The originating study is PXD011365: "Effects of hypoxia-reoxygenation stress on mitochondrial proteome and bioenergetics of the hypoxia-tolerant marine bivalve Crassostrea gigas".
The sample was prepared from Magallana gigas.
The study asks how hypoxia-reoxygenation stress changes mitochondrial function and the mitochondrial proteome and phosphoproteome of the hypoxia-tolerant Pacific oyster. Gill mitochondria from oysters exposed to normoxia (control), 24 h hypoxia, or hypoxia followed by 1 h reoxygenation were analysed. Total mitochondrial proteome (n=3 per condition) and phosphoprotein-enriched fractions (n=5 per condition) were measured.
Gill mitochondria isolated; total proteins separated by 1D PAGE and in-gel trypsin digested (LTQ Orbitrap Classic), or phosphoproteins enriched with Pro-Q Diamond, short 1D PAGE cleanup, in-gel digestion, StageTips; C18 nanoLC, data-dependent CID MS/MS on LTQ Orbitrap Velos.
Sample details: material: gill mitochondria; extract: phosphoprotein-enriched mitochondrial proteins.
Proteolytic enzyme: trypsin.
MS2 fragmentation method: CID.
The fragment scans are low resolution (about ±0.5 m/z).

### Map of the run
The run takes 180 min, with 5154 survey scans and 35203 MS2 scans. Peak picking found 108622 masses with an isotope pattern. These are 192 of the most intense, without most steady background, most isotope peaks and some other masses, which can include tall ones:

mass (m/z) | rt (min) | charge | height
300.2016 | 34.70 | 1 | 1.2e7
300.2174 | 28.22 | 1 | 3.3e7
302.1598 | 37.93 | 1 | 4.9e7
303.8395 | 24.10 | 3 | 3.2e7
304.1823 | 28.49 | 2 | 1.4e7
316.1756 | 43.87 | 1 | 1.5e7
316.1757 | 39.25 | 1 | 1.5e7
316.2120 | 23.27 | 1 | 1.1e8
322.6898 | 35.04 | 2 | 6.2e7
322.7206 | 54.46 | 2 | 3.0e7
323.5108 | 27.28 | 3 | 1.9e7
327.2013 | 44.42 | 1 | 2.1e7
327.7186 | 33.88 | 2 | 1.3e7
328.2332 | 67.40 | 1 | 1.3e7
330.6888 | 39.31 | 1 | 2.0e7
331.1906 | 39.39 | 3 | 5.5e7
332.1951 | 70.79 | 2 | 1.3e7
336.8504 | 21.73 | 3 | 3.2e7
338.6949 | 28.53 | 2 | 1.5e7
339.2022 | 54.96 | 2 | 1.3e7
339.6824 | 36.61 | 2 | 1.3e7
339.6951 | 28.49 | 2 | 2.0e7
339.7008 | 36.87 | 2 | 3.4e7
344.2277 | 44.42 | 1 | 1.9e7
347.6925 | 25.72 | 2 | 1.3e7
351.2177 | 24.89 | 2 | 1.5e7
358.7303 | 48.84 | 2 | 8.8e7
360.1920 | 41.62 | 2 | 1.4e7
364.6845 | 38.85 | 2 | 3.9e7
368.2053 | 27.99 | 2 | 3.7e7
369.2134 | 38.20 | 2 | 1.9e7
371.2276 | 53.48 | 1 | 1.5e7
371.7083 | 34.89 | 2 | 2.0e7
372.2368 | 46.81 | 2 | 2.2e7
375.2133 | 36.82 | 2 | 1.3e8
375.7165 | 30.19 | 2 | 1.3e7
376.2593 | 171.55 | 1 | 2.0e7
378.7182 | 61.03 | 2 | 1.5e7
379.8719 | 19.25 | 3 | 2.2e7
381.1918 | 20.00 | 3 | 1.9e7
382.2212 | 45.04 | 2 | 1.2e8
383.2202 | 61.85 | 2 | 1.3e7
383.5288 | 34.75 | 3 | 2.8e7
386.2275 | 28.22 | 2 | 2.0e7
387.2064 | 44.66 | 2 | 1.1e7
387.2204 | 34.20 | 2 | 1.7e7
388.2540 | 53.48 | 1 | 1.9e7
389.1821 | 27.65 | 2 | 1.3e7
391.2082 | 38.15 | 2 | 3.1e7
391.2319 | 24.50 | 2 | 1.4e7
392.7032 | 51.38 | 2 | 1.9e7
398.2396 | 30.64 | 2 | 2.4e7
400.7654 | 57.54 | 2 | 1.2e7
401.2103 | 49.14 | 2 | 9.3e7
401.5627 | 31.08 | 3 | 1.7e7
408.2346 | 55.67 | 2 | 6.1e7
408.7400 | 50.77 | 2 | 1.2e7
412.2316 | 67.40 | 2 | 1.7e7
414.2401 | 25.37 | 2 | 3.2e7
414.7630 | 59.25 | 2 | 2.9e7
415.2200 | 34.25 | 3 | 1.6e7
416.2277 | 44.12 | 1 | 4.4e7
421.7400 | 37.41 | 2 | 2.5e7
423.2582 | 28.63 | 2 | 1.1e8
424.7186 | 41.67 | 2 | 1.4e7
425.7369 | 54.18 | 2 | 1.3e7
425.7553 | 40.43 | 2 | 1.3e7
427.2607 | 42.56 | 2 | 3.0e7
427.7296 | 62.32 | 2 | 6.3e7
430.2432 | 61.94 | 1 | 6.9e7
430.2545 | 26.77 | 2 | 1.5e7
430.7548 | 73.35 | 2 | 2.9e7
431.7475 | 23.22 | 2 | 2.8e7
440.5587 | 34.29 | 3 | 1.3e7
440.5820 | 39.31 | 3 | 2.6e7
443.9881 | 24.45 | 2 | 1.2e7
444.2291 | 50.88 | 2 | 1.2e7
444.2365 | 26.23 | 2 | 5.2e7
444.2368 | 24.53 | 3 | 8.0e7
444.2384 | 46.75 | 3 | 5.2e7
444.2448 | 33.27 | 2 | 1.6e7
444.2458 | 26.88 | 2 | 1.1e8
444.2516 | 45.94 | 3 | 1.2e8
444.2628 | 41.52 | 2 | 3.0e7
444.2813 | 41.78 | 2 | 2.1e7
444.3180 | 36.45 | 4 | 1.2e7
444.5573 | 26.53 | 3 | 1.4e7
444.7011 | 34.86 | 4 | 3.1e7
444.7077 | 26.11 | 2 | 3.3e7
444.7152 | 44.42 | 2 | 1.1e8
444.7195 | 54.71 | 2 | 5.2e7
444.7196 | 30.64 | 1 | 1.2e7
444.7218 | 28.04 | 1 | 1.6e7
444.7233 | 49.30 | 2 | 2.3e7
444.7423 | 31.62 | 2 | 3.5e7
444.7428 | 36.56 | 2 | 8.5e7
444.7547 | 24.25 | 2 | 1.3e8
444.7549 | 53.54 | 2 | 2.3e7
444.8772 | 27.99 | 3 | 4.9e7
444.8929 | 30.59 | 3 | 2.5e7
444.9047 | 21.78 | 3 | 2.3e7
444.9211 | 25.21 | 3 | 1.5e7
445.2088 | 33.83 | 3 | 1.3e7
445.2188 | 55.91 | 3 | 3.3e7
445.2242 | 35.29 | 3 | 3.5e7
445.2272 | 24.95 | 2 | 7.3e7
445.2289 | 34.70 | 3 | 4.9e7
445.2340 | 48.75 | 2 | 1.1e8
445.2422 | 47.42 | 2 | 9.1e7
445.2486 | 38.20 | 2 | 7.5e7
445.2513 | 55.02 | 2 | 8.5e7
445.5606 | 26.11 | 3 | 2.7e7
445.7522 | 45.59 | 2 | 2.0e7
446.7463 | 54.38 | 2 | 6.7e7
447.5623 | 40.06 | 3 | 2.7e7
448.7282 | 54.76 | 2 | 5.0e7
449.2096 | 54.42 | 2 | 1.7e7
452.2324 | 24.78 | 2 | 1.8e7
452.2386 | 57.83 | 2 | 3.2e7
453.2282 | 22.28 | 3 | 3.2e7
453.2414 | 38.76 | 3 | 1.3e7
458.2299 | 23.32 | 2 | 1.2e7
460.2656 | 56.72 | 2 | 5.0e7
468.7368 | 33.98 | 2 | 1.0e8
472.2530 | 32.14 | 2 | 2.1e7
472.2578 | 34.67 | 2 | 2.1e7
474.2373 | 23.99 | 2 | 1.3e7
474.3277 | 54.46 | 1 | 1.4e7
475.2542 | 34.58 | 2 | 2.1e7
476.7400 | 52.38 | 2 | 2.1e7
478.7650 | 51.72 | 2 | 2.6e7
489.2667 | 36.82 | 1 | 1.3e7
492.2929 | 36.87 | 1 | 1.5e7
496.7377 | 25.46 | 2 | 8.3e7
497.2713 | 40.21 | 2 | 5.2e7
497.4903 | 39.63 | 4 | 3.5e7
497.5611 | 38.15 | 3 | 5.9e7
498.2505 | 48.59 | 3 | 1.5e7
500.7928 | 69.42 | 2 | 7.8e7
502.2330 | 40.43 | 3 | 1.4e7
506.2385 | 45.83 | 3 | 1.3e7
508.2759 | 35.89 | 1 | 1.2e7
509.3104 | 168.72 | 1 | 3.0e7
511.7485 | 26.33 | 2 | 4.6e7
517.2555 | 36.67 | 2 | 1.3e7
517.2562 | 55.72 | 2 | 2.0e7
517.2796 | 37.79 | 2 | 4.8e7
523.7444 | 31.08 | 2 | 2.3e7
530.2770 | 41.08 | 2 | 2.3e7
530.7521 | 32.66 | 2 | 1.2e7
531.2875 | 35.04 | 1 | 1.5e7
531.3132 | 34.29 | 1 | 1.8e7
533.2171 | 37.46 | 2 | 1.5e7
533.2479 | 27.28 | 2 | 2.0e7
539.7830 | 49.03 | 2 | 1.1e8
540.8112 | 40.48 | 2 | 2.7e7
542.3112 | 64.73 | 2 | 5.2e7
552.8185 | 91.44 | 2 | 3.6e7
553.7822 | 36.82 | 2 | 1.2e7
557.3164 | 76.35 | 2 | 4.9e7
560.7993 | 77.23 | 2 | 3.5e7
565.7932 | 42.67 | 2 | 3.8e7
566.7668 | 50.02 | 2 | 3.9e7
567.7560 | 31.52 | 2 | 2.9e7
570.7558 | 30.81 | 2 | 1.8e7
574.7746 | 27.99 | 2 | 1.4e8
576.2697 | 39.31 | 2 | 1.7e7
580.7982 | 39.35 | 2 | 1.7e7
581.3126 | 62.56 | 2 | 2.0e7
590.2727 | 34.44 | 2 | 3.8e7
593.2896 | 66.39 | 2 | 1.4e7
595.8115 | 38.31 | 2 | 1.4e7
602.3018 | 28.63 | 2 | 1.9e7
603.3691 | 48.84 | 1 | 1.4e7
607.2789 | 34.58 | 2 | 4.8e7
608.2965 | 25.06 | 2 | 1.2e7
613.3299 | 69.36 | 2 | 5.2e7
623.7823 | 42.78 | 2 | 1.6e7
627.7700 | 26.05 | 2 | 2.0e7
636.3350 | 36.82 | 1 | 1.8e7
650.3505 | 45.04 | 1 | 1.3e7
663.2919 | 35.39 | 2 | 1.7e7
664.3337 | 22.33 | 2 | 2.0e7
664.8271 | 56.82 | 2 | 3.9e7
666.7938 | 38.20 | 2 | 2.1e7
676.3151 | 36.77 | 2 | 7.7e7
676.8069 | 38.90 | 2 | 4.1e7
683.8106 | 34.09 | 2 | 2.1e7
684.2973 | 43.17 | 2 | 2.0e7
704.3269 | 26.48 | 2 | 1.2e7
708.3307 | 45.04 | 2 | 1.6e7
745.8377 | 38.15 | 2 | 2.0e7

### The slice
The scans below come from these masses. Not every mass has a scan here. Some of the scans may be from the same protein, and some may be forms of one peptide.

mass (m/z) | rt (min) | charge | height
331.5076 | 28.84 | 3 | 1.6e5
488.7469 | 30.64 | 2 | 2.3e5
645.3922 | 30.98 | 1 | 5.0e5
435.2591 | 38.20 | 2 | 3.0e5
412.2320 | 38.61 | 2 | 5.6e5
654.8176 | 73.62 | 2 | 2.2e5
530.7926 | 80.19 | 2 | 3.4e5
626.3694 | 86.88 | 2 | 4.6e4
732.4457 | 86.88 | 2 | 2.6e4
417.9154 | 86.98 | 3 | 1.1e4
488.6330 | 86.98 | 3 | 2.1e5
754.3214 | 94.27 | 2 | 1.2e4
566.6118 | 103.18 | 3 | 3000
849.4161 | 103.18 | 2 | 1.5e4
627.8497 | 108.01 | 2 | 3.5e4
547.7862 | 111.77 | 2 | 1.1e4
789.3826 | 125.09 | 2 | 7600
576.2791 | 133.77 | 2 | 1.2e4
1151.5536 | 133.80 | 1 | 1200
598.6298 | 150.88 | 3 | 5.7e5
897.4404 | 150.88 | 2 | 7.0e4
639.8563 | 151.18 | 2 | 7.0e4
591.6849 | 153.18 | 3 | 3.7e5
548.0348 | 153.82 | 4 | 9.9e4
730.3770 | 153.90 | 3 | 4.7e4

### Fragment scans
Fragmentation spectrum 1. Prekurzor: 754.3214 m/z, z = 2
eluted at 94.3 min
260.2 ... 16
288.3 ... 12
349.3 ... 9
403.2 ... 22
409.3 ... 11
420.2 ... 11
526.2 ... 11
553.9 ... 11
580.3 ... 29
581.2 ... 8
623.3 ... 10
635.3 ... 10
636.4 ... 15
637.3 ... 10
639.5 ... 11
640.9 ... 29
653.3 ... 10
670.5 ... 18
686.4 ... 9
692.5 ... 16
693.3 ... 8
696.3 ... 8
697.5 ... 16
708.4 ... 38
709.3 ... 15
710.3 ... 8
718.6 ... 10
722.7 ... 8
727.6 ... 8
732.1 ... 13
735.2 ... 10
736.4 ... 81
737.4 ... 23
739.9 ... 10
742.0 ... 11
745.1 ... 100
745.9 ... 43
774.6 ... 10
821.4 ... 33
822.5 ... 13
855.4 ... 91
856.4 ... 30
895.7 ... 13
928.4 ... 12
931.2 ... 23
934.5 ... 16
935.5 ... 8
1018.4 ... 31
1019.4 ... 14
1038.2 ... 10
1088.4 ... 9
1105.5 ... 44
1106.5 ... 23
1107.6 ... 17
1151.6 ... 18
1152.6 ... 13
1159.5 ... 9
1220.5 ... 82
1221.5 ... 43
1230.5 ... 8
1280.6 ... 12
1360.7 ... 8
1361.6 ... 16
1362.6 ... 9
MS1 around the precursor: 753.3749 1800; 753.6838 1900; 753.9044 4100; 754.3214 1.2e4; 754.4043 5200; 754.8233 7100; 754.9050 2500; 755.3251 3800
Peptide candidates: {"C[Propionamide]LDSYFQC[Carbamidomethyl]AAMK": "75%"}
Protein: Uncharacterized protein (A0A8W8ISU9, Magallana gigas), if the peptide is right
Fragment annotation: 349.3 = y3 +AMK; 420.2 = y4 +A; 580.3 = y5 +C[Carbamidomethyl]; 708.4 = y6 +Q; 855.4 = y7 +F; 1018.4 = y8 +Y; 1105.5 = y9 +S; 1220.5 = y10 +D; 288.3 = b2 +C[Propionamide]L; 403.2 = b3 +D; 653.3 = b5 +SY; 928.4 = b7 +FQ; 1088.4 = b8 +C[Carbamidomethyl]; 1159.5 = b9 +A; 1230.5 = b10 +A; 1361.6 = b11 +M; 635.3 = b5-H2O; 260.2 = a2 or y2-H2O; 745.1 = precursor-H2O++; 581.2 = y5 M+1; 709.3 = y6 M+1; 856.4 = y7 M+1; 1019.4 = y8 M+1; 1106.5 = y9 M+1; 1221.5 = y10 M+1; 1362.6 = b11 M+1

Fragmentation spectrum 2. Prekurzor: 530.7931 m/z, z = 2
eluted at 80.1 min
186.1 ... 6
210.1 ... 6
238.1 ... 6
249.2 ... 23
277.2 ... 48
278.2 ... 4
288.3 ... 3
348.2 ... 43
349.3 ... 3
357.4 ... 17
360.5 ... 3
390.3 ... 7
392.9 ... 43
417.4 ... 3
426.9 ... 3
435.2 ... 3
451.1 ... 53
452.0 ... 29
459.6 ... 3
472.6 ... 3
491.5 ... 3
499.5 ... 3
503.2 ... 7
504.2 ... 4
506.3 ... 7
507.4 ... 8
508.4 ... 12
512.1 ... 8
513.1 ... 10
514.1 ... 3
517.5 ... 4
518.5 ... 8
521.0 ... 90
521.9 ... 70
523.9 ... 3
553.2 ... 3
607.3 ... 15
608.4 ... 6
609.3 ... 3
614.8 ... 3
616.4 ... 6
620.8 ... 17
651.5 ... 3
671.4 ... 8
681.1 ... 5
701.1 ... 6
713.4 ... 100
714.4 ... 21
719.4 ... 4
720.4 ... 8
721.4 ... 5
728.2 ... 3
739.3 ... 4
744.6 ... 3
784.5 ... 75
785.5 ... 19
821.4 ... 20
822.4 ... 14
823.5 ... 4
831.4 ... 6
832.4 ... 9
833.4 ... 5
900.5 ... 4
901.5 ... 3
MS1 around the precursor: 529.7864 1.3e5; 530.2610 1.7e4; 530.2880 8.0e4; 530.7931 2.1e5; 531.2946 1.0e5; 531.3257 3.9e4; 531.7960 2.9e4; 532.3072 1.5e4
Peptide candidates: {"FEAPLLNTR": "99%"}
Protein: NADH-ubiquinone oxidoreductase 75 kDa subunit, mitochondrial (CGI_10021398, K1RIT6, Magallana gigas)
Fragment annotation: 390.3 = y3 +NTR; 616.4 = y5 +LL; 713.4 = y6 +P; 357.4 = y6++; 784.5 = y7 +A; 392.9 = y7++; 277.2 = b2 +FE; 348.2 = b3 +A; 671.4 = b6 +PLL; 785.5 = b7 +N; 249.2 = a2; 714.4 = y6 M+1

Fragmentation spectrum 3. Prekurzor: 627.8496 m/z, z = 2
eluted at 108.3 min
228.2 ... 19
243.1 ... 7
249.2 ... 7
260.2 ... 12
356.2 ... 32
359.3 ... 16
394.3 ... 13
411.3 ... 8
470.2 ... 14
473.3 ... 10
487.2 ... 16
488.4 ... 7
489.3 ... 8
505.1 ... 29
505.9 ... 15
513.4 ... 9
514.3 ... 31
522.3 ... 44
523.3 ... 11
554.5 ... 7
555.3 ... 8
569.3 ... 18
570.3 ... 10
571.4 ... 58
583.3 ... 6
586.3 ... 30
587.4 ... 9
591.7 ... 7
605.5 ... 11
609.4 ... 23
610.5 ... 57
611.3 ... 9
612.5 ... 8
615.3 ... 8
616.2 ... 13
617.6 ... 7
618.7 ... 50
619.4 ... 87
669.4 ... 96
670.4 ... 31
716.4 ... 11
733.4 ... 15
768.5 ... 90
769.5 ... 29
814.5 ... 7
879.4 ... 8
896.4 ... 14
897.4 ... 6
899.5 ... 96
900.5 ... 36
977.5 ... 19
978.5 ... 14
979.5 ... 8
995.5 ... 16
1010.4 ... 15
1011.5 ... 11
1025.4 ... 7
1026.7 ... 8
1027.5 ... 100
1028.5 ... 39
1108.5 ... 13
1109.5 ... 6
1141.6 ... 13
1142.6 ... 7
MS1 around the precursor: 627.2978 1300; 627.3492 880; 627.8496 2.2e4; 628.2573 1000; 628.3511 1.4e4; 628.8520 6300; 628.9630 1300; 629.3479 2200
Peptide candidates: {"INQMVFYVLK": "99%"}
Protein: Uncharacterized protein (A0A8W8ISU9, Magallana gigas)
Fragment annotation: 260.2 = y2 +LK; 359.3 = y3 +V; 522.3 = y4 +Y; 669.4 = y5 +F; 768.5 = y6 +V; 899.5 = y7 +M; 1027.5 = y8 +Q; 514.3 = y8++; 1141.6 = y9 +N; 571.4 = y9++; 228.2 = b2 +IN; 356.2 = b3 +Q; 487.2 = b4 +M; 586.3 = b5 +V; 733.4 = b6 +F; 896.4 = b7 +Y; 995.5 = b8 +V; 1108.5 = b9 +L; 243.1 = y2-NH3; 470.2 = b4-NH3; 569.3 = b5-NH3; 716.4 = b6-NH3; 879.4 = b7-NH3; 977.5 = b8-H2O; 618.7 = precursor-H2O++; 488.4 = b4 M+1; 523.3 = y4 M+1; 587.4 = b5 M+1; 670.4 = y5 M+1; 769.5 = y6 M+1; 897.4 = b7 M+1; 900.5 = y7 M+1; 1028.5 = y8 M+1; 1109.5 = b9 M+1; 1142.6 = y9 M+1

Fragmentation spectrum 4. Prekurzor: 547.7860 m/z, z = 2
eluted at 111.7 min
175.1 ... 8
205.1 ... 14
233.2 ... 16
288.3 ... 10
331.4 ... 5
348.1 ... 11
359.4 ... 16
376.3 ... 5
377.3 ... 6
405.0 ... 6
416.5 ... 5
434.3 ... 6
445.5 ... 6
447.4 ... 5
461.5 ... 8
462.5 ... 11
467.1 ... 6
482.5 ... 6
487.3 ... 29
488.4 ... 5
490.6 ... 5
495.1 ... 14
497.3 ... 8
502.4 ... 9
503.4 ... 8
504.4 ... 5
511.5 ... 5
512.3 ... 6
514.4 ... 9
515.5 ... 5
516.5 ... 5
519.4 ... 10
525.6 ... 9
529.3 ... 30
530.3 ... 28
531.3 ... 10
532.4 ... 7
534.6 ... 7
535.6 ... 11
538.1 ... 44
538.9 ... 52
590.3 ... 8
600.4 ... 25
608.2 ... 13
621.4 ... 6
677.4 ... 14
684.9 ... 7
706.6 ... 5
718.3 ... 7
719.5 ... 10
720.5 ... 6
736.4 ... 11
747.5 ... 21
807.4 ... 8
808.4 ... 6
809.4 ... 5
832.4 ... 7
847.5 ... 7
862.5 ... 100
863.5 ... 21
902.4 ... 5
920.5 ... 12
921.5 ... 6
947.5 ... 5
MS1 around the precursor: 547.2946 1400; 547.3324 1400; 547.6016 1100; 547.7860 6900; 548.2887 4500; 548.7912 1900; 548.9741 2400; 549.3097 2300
Peptide candidates: {"TMDFLQAIR": "99%"}
Protein: Isocitrate dehydrogenase [NADP] (CGI_10012610, K1RZE2, Magallana gigas)
Fragment annotation: 175.1 = y1 +R; 288.3 = y2 +I; 359.4 = y3 +A; 487.3 = y4 +Q; 600.4 = y5 +L; 747.5 = y6 +F; 862.5 = y7 +D; 497.3 = y8++ +M; 233.2 = b2 +TM; 348.1 = b3 +D; 495.1 = b4 +F; 608.2 = b5 +L; 736.4 = b6 +Q; 807.4 = b7 +A; 920.5 = b8 +I; 590.3 = b5-H2O; 718.3 = b6-H2O; 902.4 = b8-H2O; 205.1 = a2; 538.9 = precursor-H2O++; 488.4 = y4 M+1; 863.5 = y7 M+1; 921.5 = b8 M+1

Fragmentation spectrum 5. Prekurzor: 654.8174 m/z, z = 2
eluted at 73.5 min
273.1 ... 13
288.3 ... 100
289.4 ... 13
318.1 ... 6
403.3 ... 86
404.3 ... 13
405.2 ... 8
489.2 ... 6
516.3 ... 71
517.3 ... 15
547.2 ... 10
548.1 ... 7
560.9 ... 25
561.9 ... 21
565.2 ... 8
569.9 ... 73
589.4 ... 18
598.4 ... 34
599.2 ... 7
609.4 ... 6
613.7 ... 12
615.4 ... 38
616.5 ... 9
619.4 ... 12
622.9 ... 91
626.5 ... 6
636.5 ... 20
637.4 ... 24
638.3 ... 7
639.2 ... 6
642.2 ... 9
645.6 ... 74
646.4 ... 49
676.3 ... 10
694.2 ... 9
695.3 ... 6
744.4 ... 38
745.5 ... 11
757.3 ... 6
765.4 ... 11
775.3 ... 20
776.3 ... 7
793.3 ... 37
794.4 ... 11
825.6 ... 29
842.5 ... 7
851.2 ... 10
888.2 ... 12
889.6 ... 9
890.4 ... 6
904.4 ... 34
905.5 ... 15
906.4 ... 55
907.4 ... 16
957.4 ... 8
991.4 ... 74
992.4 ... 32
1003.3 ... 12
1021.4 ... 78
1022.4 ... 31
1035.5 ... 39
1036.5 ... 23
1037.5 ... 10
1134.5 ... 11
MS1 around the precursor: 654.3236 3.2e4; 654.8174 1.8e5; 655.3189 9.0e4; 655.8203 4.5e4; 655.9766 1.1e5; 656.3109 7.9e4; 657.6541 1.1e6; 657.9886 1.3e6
Peptide candidates: {"LGM[Oxidation]SC[Carbamidomethyl]EVIDLR": "99%"}
Protein: a variant or close relative of 2-oxoisovalerate dehydrogenase subunit beta, mitochondrial (CGI_10011089, K1QL54, Magallana gigas)
Fragment annotation: 288.3 = y2 +LR; 403.3 = y3 +D; 516.3 = y4 +I; 615.4 = y5 +V; 744.4 = y6 +E; 904.4 = y7 +C[Carbamidomethyl]; 991.4 = y8 +S; 569.9 = y9++ +M[Oxidation]; 598.4 = y10++ +G; 318.1 = b3 +LGM[Oxidation]; 565.2 = b5 +SC[Carbamidomethyl]; 694.2 = b6 +E; 793.3 = b7 +V; 906.4 = b8 +I; 1021.4 = b9 +D; 1134.5 = b10 +L; 560.9 = y9-H2O++; 589.4 = y10-H2O++; 547.2 = b5-H2O; 676.3 = b6-H2O; 775.3 = b7-H2O; 1003.3 = b9-H2O; 645.6 = precursor-H2O++; 404.3 = y3 M+1; 517.3 = y4 M+1; 616.5 = y5 M+1; 745.5 = y6 M+1; 794.4 = b7 M+1; 905.5 = y7 M+1; 907.4 = b8 M+1; 992.4 = y8 M+1; 1022.4 = b9 M+1

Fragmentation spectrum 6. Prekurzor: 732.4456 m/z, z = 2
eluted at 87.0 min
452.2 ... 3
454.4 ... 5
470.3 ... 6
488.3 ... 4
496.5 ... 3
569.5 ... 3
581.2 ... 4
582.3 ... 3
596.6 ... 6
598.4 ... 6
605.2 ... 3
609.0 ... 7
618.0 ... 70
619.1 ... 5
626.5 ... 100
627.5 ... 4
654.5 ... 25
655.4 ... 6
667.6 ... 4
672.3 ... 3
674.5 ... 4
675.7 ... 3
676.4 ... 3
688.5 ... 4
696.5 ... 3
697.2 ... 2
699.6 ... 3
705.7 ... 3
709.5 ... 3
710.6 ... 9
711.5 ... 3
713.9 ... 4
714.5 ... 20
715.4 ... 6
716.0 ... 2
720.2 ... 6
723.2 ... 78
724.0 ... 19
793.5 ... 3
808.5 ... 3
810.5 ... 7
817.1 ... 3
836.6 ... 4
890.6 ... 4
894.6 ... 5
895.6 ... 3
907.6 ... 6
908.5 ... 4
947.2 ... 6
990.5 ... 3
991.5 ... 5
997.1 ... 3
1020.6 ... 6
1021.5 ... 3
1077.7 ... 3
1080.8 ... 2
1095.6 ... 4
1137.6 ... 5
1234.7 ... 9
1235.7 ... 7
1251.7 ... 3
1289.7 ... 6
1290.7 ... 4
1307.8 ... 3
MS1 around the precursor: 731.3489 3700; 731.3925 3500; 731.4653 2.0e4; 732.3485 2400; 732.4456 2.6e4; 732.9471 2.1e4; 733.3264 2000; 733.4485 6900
Peptide candidates: {"LVPGWTRPIVIGR": "99%"}
Protein: Isocitrate dehydrogenase [NADP] (CGI_10012610, K1RZE2, Magallana gigas)
Fragment annotation: 654.5 = y6; 1251.7 = y11; 626.5 = y11++; 907.6 = b8; 1020.6 = b9 +I; 1289.7 = b12 +VIG; 894.6 = y8-NH3; 1137.6 = y10-NH3; 1234.7 = y11-NH3; 723.2 = precursor-H2O++; 655.4 = y6 M+1; 895.6 = y8-NH3 M+1; 908.5 = b8 M+1; 1021.5 = b9 M+1; 1235.7 = y11-NH3 M+1; 1290.7 = b12 M+1

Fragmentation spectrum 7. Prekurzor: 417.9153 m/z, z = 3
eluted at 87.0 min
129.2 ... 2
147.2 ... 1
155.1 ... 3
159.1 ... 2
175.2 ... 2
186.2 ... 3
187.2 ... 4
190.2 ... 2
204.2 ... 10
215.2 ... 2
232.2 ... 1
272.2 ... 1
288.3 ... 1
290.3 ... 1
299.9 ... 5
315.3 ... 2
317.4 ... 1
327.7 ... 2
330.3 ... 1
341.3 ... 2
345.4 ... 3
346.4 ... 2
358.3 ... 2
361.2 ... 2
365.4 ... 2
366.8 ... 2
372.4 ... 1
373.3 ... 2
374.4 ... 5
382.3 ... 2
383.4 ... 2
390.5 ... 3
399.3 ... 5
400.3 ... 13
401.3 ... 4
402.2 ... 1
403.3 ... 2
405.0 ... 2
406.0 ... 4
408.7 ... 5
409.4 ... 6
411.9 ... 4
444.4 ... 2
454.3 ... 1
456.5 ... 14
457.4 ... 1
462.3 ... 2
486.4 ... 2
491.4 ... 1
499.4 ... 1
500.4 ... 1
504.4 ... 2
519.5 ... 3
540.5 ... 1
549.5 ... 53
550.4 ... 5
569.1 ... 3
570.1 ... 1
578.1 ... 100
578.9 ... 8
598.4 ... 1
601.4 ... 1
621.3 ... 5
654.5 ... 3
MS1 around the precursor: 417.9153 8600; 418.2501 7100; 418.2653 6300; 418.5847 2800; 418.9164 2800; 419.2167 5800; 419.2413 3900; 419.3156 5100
Peptide candidates: {"PGWTRPIVIGR": "99%"}
Protein: Isocitrate dehydrogenase [NADP] (CGI_10012610, K1RZE2, Magallana gigas)
Fragment annotation: 345.4 = y3 +IGR; 444.4 = y4 +V; 654.5 = y6 +PI; 327.7 = y6++; 406.0 = y7++ +R; 456.5 = y8++ +T; 549.5 = y9++ +W; 578.1 = y10++ +G; 155.1 = b2 +PG; 299.9 = b5++ +WTR; 215.2 = y2-NH3

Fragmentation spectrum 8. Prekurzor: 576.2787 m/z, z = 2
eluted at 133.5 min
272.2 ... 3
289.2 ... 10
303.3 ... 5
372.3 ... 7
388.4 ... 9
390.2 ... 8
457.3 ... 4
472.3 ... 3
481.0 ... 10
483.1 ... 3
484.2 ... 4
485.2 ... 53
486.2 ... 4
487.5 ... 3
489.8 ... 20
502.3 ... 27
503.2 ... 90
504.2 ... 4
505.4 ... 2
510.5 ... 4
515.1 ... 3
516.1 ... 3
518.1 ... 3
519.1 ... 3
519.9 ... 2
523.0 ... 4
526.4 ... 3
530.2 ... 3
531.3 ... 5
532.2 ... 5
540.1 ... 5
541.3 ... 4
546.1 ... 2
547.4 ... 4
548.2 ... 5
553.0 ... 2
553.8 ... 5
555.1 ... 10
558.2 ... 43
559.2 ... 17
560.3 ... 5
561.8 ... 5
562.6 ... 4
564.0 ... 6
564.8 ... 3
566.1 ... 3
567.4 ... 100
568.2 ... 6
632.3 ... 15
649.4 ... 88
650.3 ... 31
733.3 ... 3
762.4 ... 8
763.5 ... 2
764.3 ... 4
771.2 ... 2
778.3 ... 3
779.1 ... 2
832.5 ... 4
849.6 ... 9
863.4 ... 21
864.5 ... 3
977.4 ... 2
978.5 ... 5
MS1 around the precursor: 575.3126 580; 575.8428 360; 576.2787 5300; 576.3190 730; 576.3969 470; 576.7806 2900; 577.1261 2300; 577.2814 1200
Peptide candidates: {"[Acetyl]-MESLFNVNR": "99%"}
Protein: Lipid droplet-regulating VLDL assembly factor AUP1 (A0A8W8IKZ9, Magallana gigas)
Fragment annotation: 289.2 = y2 +NR; 388.4 = y3 +V; 502.3 = y4 +N; 649.4 = y5 +F; 762.4 = y6 +L; 849.6 = y7 +S; 978.5 = y8 +E; 489.8 = y8++; 303.3 = b2 +[Acetyl]-ME; 390.2 = b3 +S; 503.2 = b4 +L; 764.3 = b6 +FN; 863.4 = b7 +V; 977.4 = b8 +N; 272.2 = y2-NH3; 832.5 = y7-NH3; 481.0 = y8-H2O++; 485.2 = b4-H2O; 632.3 = b5-H2O or y5-NH3; 567.4 = precursor-H2O++; 486.2 = b4-H2O M+1; 504.2 = b4 M+1; 763.5 = y6 M+1; 864.5 = b7 M+1

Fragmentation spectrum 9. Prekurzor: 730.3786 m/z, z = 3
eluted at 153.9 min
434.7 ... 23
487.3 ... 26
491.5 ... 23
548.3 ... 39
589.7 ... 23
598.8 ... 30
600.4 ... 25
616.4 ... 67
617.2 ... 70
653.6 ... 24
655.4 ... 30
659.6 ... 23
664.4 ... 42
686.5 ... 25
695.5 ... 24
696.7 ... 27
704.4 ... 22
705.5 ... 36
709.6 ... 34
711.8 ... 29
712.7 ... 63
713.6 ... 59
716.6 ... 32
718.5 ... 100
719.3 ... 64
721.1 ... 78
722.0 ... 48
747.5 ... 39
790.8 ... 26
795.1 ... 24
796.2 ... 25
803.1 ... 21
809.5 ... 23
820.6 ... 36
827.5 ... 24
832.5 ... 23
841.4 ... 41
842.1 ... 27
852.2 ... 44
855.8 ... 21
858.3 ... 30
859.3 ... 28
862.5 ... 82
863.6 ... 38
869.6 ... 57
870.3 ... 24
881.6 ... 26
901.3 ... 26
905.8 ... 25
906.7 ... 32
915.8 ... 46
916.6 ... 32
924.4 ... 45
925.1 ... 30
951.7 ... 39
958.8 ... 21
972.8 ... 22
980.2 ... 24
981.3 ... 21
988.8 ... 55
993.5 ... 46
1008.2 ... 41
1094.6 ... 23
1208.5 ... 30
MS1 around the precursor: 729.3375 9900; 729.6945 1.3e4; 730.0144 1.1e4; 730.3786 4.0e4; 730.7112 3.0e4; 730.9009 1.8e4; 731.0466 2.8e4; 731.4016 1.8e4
Relative to scan 4, this peptide measures about 1094.56 Da heavier. Recurring here: scan 4's y4, y5, y6 and y7.
Peptide candidates: {"NVKPEHYLNTMDFLQAIR": "99%"}
Protein: Isocitrate dehydrogenase [NADP] (CGI_10012610, K1RZE2, Magallana gigas)
Fragment annotation: 487.3 = y4; 600.4 = y5 +L; 747.5 = y6 +F; 862.5 = y7 +D; 993.5 = y8 +M; 1094.6 = y9 +T; 1208.5 = y10 +N; 924.4 = y15++; 988.8 = y16++ +K; 659.6 = y16+++; 705.5 = b6; 434.7 = b7++ +Y; 491.5 = b8++ +L; 598.8 = b10++ +NT; 664.4 = b11++ +M; 852.2 = b14++ +DFL; 951.7 = b16++ +QA; 1008.2 = b17++ +I; 863.6 = y7 M+1

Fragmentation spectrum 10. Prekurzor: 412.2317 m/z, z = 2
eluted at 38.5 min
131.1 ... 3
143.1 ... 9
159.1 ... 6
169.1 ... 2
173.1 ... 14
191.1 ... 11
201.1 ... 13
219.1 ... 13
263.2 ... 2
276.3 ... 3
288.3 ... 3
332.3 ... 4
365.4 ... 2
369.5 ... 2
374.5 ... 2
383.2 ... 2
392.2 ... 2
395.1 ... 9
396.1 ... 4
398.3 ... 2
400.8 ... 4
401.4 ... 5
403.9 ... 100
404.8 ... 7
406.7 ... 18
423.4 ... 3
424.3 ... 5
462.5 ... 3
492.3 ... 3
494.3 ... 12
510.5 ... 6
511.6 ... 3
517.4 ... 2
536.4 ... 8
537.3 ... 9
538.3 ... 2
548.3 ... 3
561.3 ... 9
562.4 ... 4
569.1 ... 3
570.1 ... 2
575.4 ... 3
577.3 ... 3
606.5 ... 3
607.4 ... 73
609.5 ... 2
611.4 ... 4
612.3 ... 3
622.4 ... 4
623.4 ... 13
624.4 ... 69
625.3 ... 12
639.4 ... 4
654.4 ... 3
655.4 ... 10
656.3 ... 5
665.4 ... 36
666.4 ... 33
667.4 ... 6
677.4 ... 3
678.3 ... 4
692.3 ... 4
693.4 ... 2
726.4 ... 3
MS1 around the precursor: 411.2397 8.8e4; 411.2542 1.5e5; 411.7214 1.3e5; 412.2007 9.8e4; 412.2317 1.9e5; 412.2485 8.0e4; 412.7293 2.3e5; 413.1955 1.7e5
Peptide candidates: none found

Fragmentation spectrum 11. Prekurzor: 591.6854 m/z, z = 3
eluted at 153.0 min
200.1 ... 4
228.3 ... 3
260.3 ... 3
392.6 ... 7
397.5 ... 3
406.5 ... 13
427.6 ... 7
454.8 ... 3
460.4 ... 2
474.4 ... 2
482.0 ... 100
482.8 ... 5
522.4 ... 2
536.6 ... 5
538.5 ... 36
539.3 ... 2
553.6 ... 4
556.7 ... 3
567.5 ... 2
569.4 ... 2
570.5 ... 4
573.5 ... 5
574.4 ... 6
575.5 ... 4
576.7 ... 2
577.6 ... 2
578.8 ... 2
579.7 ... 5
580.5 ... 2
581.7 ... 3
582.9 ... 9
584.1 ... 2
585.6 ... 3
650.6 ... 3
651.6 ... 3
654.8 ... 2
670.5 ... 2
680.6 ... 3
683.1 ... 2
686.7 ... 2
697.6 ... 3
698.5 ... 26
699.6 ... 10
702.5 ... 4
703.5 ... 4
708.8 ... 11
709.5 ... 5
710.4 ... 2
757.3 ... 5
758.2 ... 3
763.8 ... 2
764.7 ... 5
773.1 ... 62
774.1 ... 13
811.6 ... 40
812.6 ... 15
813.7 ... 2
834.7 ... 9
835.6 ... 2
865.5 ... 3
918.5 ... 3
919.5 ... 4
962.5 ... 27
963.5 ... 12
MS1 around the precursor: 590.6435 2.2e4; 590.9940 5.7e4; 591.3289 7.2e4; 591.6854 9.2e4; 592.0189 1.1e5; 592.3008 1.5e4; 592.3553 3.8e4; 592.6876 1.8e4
Peptide candidates: not identified

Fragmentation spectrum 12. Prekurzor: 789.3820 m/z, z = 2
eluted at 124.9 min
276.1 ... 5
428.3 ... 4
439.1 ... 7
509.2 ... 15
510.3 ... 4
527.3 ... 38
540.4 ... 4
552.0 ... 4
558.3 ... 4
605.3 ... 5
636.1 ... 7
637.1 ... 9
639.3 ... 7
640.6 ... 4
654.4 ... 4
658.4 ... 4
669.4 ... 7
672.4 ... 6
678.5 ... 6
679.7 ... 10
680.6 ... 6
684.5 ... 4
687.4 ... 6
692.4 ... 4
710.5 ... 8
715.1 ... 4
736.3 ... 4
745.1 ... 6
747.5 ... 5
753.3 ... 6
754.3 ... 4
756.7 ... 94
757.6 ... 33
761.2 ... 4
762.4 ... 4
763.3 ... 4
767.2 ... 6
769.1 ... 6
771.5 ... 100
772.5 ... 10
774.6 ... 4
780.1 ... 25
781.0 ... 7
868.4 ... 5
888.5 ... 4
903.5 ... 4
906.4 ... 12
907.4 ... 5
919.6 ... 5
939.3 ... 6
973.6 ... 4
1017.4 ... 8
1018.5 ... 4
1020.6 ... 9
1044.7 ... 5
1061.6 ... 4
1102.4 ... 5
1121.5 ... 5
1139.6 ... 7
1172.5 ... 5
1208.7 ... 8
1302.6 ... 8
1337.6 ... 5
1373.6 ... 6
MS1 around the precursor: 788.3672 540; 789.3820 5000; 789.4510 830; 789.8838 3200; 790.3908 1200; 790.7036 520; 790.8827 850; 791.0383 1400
Peptide candidates: {"GNPTSTNPVASIYAW": "99%"}
Protein: Isocitrate dehydrogenase [NADP] (CGI_10012610, K1RZE2, Magallana gigas)
Fragment annotation: 276.1 = y2 +AW; 639.3 = y5 +SIY; 710.5 = y6 +A; 906.4 = y8 +PV; 1020.6 = y9 +N; 1208.7 = y11 +ST; 558.3 = b6; 672.4 = b7 +N; 868.4 = b9 +PV; 939.3 = b10 +A; 1139.6 = b12 +SI; 1302.6 = b13 +Y; 1373.6 = b14 +A; 888.5 = y8-H2O; 540.4 = b6-H2O; 780.1 = precursor-H2O++; 907.4 = y8 M+1

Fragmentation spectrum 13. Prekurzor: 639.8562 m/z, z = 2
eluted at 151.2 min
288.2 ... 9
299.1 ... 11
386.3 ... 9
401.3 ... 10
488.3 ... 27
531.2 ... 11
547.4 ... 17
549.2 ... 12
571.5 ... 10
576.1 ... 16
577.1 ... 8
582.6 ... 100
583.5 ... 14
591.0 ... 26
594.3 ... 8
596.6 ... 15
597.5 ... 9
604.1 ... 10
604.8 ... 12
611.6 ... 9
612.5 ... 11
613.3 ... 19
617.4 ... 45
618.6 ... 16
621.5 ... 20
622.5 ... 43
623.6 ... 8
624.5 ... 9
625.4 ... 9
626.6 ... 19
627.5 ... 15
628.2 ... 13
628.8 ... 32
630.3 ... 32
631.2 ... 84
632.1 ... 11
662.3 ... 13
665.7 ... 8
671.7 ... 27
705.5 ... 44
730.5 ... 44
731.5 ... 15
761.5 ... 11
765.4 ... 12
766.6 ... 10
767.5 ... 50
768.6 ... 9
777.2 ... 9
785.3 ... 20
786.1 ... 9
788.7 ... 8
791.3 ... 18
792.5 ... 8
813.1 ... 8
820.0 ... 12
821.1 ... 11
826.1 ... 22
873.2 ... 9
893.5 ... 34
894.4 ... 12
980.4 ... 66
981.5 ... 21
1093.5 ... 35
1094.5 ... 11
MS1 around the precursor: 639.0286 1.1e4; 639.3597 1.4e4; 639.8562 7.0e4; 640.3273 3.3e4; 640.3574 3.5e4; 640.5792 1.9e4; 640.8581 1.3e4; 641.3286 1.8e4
Peptide candidates: {"GQLSYLESILR": "99%"}
Protein: Uncharacterized protein (A0A8W8ISU9, Magallana gigas)
Fragment annotation: 288.2 = y2 +LR; 401.3 = y3 +I; 488.3 = y4 +S; 617.4 = y5 +E; 730.5 = y6 +L; 893.5 = y7 +Y; 980.4 = y8 +S; 1093.5 = y9 +L; 547.4 = y9++; 299.1 = b3 +GQL; 386.3 = b4 +S; 549.2 = b5 +Y; 662.3 = b6 +L; 791.3 = b7 +E; 531.2 = b5-H2O; 631.2 = precursor-H2O++; 731.5 = y6 M+1; 792.5 = b7 M+1; 894.4 = y7 M+1; 981.5 = y8 M+1; 1094.5 = y9 M+1

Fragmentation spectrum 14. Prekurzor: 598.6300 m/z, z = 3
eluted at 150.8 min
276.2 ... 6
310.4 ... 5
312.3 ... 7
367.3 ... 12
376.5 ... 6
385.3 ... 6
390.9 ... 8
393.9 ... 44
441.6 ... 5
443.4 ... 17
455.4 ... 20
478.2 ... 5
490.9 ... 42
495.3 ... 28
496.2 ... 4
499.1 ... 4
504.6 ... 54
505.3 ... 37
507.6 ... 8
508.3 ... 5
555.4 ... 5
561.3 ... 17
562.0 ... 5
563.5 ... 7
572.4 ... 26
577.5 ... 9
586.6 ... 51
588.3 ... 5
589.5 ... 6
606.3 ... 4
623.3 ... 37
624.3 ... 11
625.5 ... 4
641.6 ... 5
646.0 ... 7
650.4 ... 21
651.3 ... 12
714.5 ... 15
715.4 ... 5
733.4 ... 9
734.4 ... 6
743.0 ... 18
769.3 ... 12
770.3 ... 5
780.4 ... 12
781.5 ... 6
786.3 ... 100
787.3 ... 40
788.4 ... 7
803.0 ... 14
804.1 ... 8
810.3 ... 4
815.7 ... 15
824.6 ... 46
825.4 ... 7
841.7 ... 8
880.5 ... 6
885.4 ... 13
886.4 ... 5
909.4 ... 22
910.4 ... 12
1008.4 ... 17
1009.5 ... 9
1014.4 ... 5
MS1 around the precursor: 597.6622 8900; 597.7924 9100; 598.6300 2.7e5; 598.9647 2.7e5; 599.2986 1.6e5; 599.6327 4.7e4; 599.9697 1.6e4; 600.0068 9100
Peptide candidates: {"FKDIFEEVYQQGYK": "99%"}
Protein: Isocitrate dehydrogenase [NADP] (CGI_10012610, K1RZE2, Magallana gigas)
Fragment annotation: 367.3 = y3 +GYK; 495.3 = y4 +Q; 623.3 = y5 +Q; 786.3 = y6 +Y; 393.9 = y6++; 885.4 = y7 +V; 443.4 = y7++; 1014.4 = y8 +E; 507.6 = y8++; 572.4 = y9++ +E; 646.0 = y10++ +F; 276.2 = b2 +FK; 780.4 = b6; 390.9 = b6++; 909.4 = b7 +E; 455.4 = b7++; 1008.4 = b8 +V; 504.6 = b8++; 586.6 = b9++ +Y; 650.4 = b10++ +Q; 714.5 = b11++ +Q; 743.0 = b12++ +G; 824.6 = b13++ +Y; 478.2 = y4-NH3; 606.3 = y5-NH3; 769.3 = y6-NH3; 577.5 = b9-H2O++; 496.2 = y4 M+1; 624.3 = y5 M+1; 770.3 = y6-NH3 M+1; 781.5 = b6 M+1; 787.3 = y6 M+1; 886.4 = y7 M+1; 910.4 = b7 M+1; 1009.5 = b8 M+1

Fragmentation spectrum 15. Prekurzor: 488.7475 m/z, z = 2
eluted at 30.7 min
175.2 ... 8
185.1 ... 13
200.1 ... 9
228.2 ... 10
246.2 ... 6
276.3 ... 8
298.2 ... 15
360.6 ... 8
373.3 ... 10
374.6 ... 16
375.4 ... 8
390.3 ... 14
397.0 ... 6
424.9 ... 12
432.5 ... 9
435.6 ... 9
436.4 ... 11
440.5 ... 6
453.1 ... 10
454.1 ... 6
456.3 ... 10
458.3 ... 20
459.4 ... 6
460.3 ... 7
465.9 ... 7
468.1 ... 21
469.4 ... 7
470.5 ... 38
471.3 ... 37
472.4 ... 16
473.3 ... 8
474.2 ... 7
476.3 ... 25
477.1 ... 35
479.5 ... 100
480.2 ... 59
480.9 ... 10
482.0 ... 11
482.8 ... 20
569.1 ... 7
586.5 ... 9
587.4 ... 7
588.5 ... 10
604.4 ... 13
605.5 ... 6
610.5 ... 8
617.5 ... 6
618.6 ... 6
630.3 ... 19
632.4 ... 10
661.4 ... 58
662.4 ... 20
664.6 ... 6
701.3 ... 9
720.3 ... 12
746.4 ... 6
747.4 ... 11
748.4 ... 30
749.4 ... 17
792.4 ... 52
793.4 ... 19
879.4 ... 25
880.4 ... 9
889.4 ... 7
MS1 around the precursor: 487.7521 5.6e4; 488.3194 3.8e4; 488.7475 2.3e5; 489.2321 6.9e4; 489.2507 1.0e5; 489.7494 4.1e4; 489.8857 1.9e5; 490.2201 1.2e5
Peptide candidates: {"DISC[Carbamidomethyl]KTPR": "55%"}
Protein: Uncharacterized protein (A0A8W8M9L4, Magallana gigas), if the peptide is right
Fragment annotation: 175.2 = y1 +R; 373.3 = y3 +TP; 661.4 = y5 +C[Carbamidomethyl]K; 748.4 = y6 +S; 476.3 = b4; 604.4 = b5 +K; 298.2 = b3-H2O; 458.3 = b4-H2O; 479.5 = precursor-H2O++; 459.4 = b4-H2O M+1; 605.5 = b5 M+1; 662.4 = y5 M+1; 749.4 = y6 M+1

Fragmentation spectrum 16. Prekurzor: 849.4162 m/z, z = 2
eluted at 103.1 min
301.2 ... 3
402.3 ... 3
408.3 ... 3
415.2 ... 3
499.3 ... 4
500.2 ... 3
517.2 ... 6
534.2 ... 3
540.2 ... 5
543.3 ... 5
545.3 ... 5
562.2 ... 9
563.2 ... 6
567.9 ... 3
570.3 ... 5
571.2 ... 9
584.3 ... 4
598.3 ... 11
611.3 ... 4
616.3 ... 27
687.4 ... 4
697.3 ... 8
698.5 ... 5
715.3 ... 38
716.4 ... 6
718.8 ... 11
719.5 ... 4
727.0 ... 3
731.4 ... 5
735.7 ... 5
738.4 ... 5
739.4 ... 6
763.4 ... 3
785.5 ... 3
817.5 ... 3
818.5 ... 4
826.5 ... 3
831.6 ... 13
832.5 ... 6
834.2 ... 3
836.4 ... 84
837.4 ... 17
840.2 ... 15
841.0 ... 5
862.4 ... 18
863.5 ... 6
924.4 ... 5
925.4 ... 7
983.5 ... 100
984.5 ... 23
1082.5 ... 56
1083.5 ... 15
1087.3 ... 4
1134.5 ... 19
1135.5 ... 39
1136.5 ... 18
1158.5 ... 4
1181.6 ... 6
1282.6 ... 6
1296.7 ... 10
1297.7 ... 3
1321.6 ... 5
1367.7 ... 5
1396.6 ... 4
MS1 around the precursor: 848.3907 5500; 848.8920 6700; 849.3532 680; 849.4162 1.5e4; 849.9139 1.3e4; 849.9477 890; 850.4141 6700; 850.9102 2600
Peptide candidates: {"GAAMADVVFPGAAYTEK": "99%"}
Protein: NADH-ubiquinone oxidoreductase 75 kDa subunit, mitochondrial (CGI_10021398, K1RIT6, Magallana gigas)
Fragment annotation: 540.2 = y4; 611.3 = y5 +A; 739.4 = y7 +GA; 836.4 = y8 +P; 983.5 = y9 +F; 1082.5 = y10 +V; 1181.6 = y11 +V; 1296.7 = y12 +D; 1367.7 = y13 +A; 785.5 = y15++ +AM; 402.3 = b5; 517.2 = b6 +D; 616.3 = b7 +V; 715.3 = b8 +V; 862.4 = b9 +F; 1158.5 = b13; 1321.6 = b14 +Y; 499.3 = b6-H2O; 598.3 = b7-H2O; 697.3 = b8-H2O; 687.4 = a8; 840.2 = precursor-H2O++; 716.4 = b8 M+1; 837.4 = y8 M+1; 863.5 = b9 M+1; 984.5 = y9 M+1; 1083.5 = y10 M+1; 1297.7 = y12 M+1

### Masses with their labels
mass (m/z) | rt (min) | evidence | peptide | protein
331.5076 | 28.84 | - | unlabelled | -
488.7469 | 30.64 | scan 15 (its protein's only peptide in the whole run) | DISC[Carbamidomethyl]KTPR (uncertain) | Uncharacterized protein (A0A8W8M9L4), if the peptide is right (rests on one peptide)
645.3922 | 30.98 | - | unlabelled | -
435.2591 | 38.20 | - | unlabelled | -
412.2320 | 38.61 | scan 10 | unlabelled | -
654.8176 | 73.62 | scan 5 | LGM[Oxidation]SC[Carbamidomethyl]EVIDLR | a variant or close relative of 2-oxoisovalerate dehydrogenase subunit beta, mitochondrial (K1QL54)
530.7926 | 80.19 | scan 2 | FEAPLLNTR | NADH-ubiquinone oxidoreductase 75 kDa subunit, mitochondrial (K1RIT6)
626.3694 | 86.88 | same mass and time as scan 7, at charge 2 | PGWTRPIVIGR | Isocitrate dehydrogenase [NADP] (K1RZE2)
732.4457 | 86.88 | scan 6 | LVPGWTRPIVIGR | Isocitrate dehydrogenase [NADP] (K1RZE2)
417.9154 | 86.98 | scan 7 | PGWTRPIVIGR | Isocitrate dehydrogenase [NADP] (K1RZE2)
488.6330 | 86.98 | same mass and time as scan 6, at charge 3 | LVPGWTRPIVIGR | Isocitrate dehydrogenase [NADP] (K1RZE2)
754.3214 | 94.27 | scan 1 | C[Propionamide]LDSYFQC[Carbamidomethyl]AAMK (uncertain) | Uncharacterized protein (A0A8W8ISU9), if the peptide is right
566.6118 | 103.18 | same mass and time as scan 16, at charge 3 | GAAMADVVFPGAAYTEK | NADH-ubiquinone oxidoreductase 75 kDa subunit, mitochondrial (K1RIT6)
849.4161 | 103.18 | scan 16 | GAAMADVVFPGAAYTEK | NADH-ubiquinone oxidoreductase 75 kDa subunit, mitochondrial (K1RIT6)
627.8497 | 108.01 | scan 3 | INQMVFYVLK | Uncharacterized protein (A0A8W8ISU9)
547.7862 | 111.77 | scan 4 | TMDFLQAIR | Isocitrate dehydrogenase [NADP] (K1RZE2)
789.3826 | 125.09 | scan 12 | GNPTSTNPVASIYAW | Isocitrate dehydrogenase [NADP] (K1RZE2)
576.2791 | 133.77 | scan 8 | [Acetyl]-MESLFNVNR | Lipid droplet-regulating VLDL assembly factor AUP1 (A0A8W8IKZ9)
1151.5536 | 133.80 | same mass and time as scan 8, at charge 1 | [Acetyl]-MESLFNVNR | Lipid droplet-regulating VLDL assembly factor AUP1 (A0A8W8IKZ9)
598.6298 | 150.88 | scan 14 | FKDIFEEVYQQGYK | Isocitrate dehydrogenase [NADP] (K1RZE2)
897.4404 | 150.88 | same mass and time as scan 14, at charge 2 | FKDIFEEVYQQGYK | Isocitrate dehydrogenase [NADP] (K1RZE2)
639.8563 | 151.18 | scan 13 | GQLSYLESILR | Uncharacterized protein (A0A8W8ISU9)
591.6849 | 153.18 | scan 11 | unlabelled | -
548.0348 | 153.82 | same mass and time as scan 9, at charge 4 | NVKPEHYLNTMDFLQAIR | Isocitrate dehydrogenase [NADP] (K1RZE2)
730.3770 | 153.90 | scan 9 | NVKPEHYLNTMDFLQAIR | Isocitrate dehydrogenase [NADP] (K1RZE2)

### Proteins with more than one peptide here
- Scans 2 and 16: 2 peptides of NADH-ubiquinone oxidoreductase 75 kDa subunit, mitochondrial (CGI_10021398, K1RIT6, Magallana gigas). These scans cover residues 415-423 and 582-598 of its 729 residues.
- Scans 3 and 13: 2 peptides of Uncharacterized protein (A0A8W8ISU9, Magallana gigas). These scans cover residues 138-147 and 339-349 of its 453 residues. Scan 1 may belong here too.
- Scans 4, 6, 7, 9, 12 and 14: 6 peptides of Isocitrate dehydrogenase [NADP] (CGI_10012610, K1RZE2, Magallana gigas). These scans cover residues 157-169, 259-272, 358-372 and 421-438 of its 444 residues.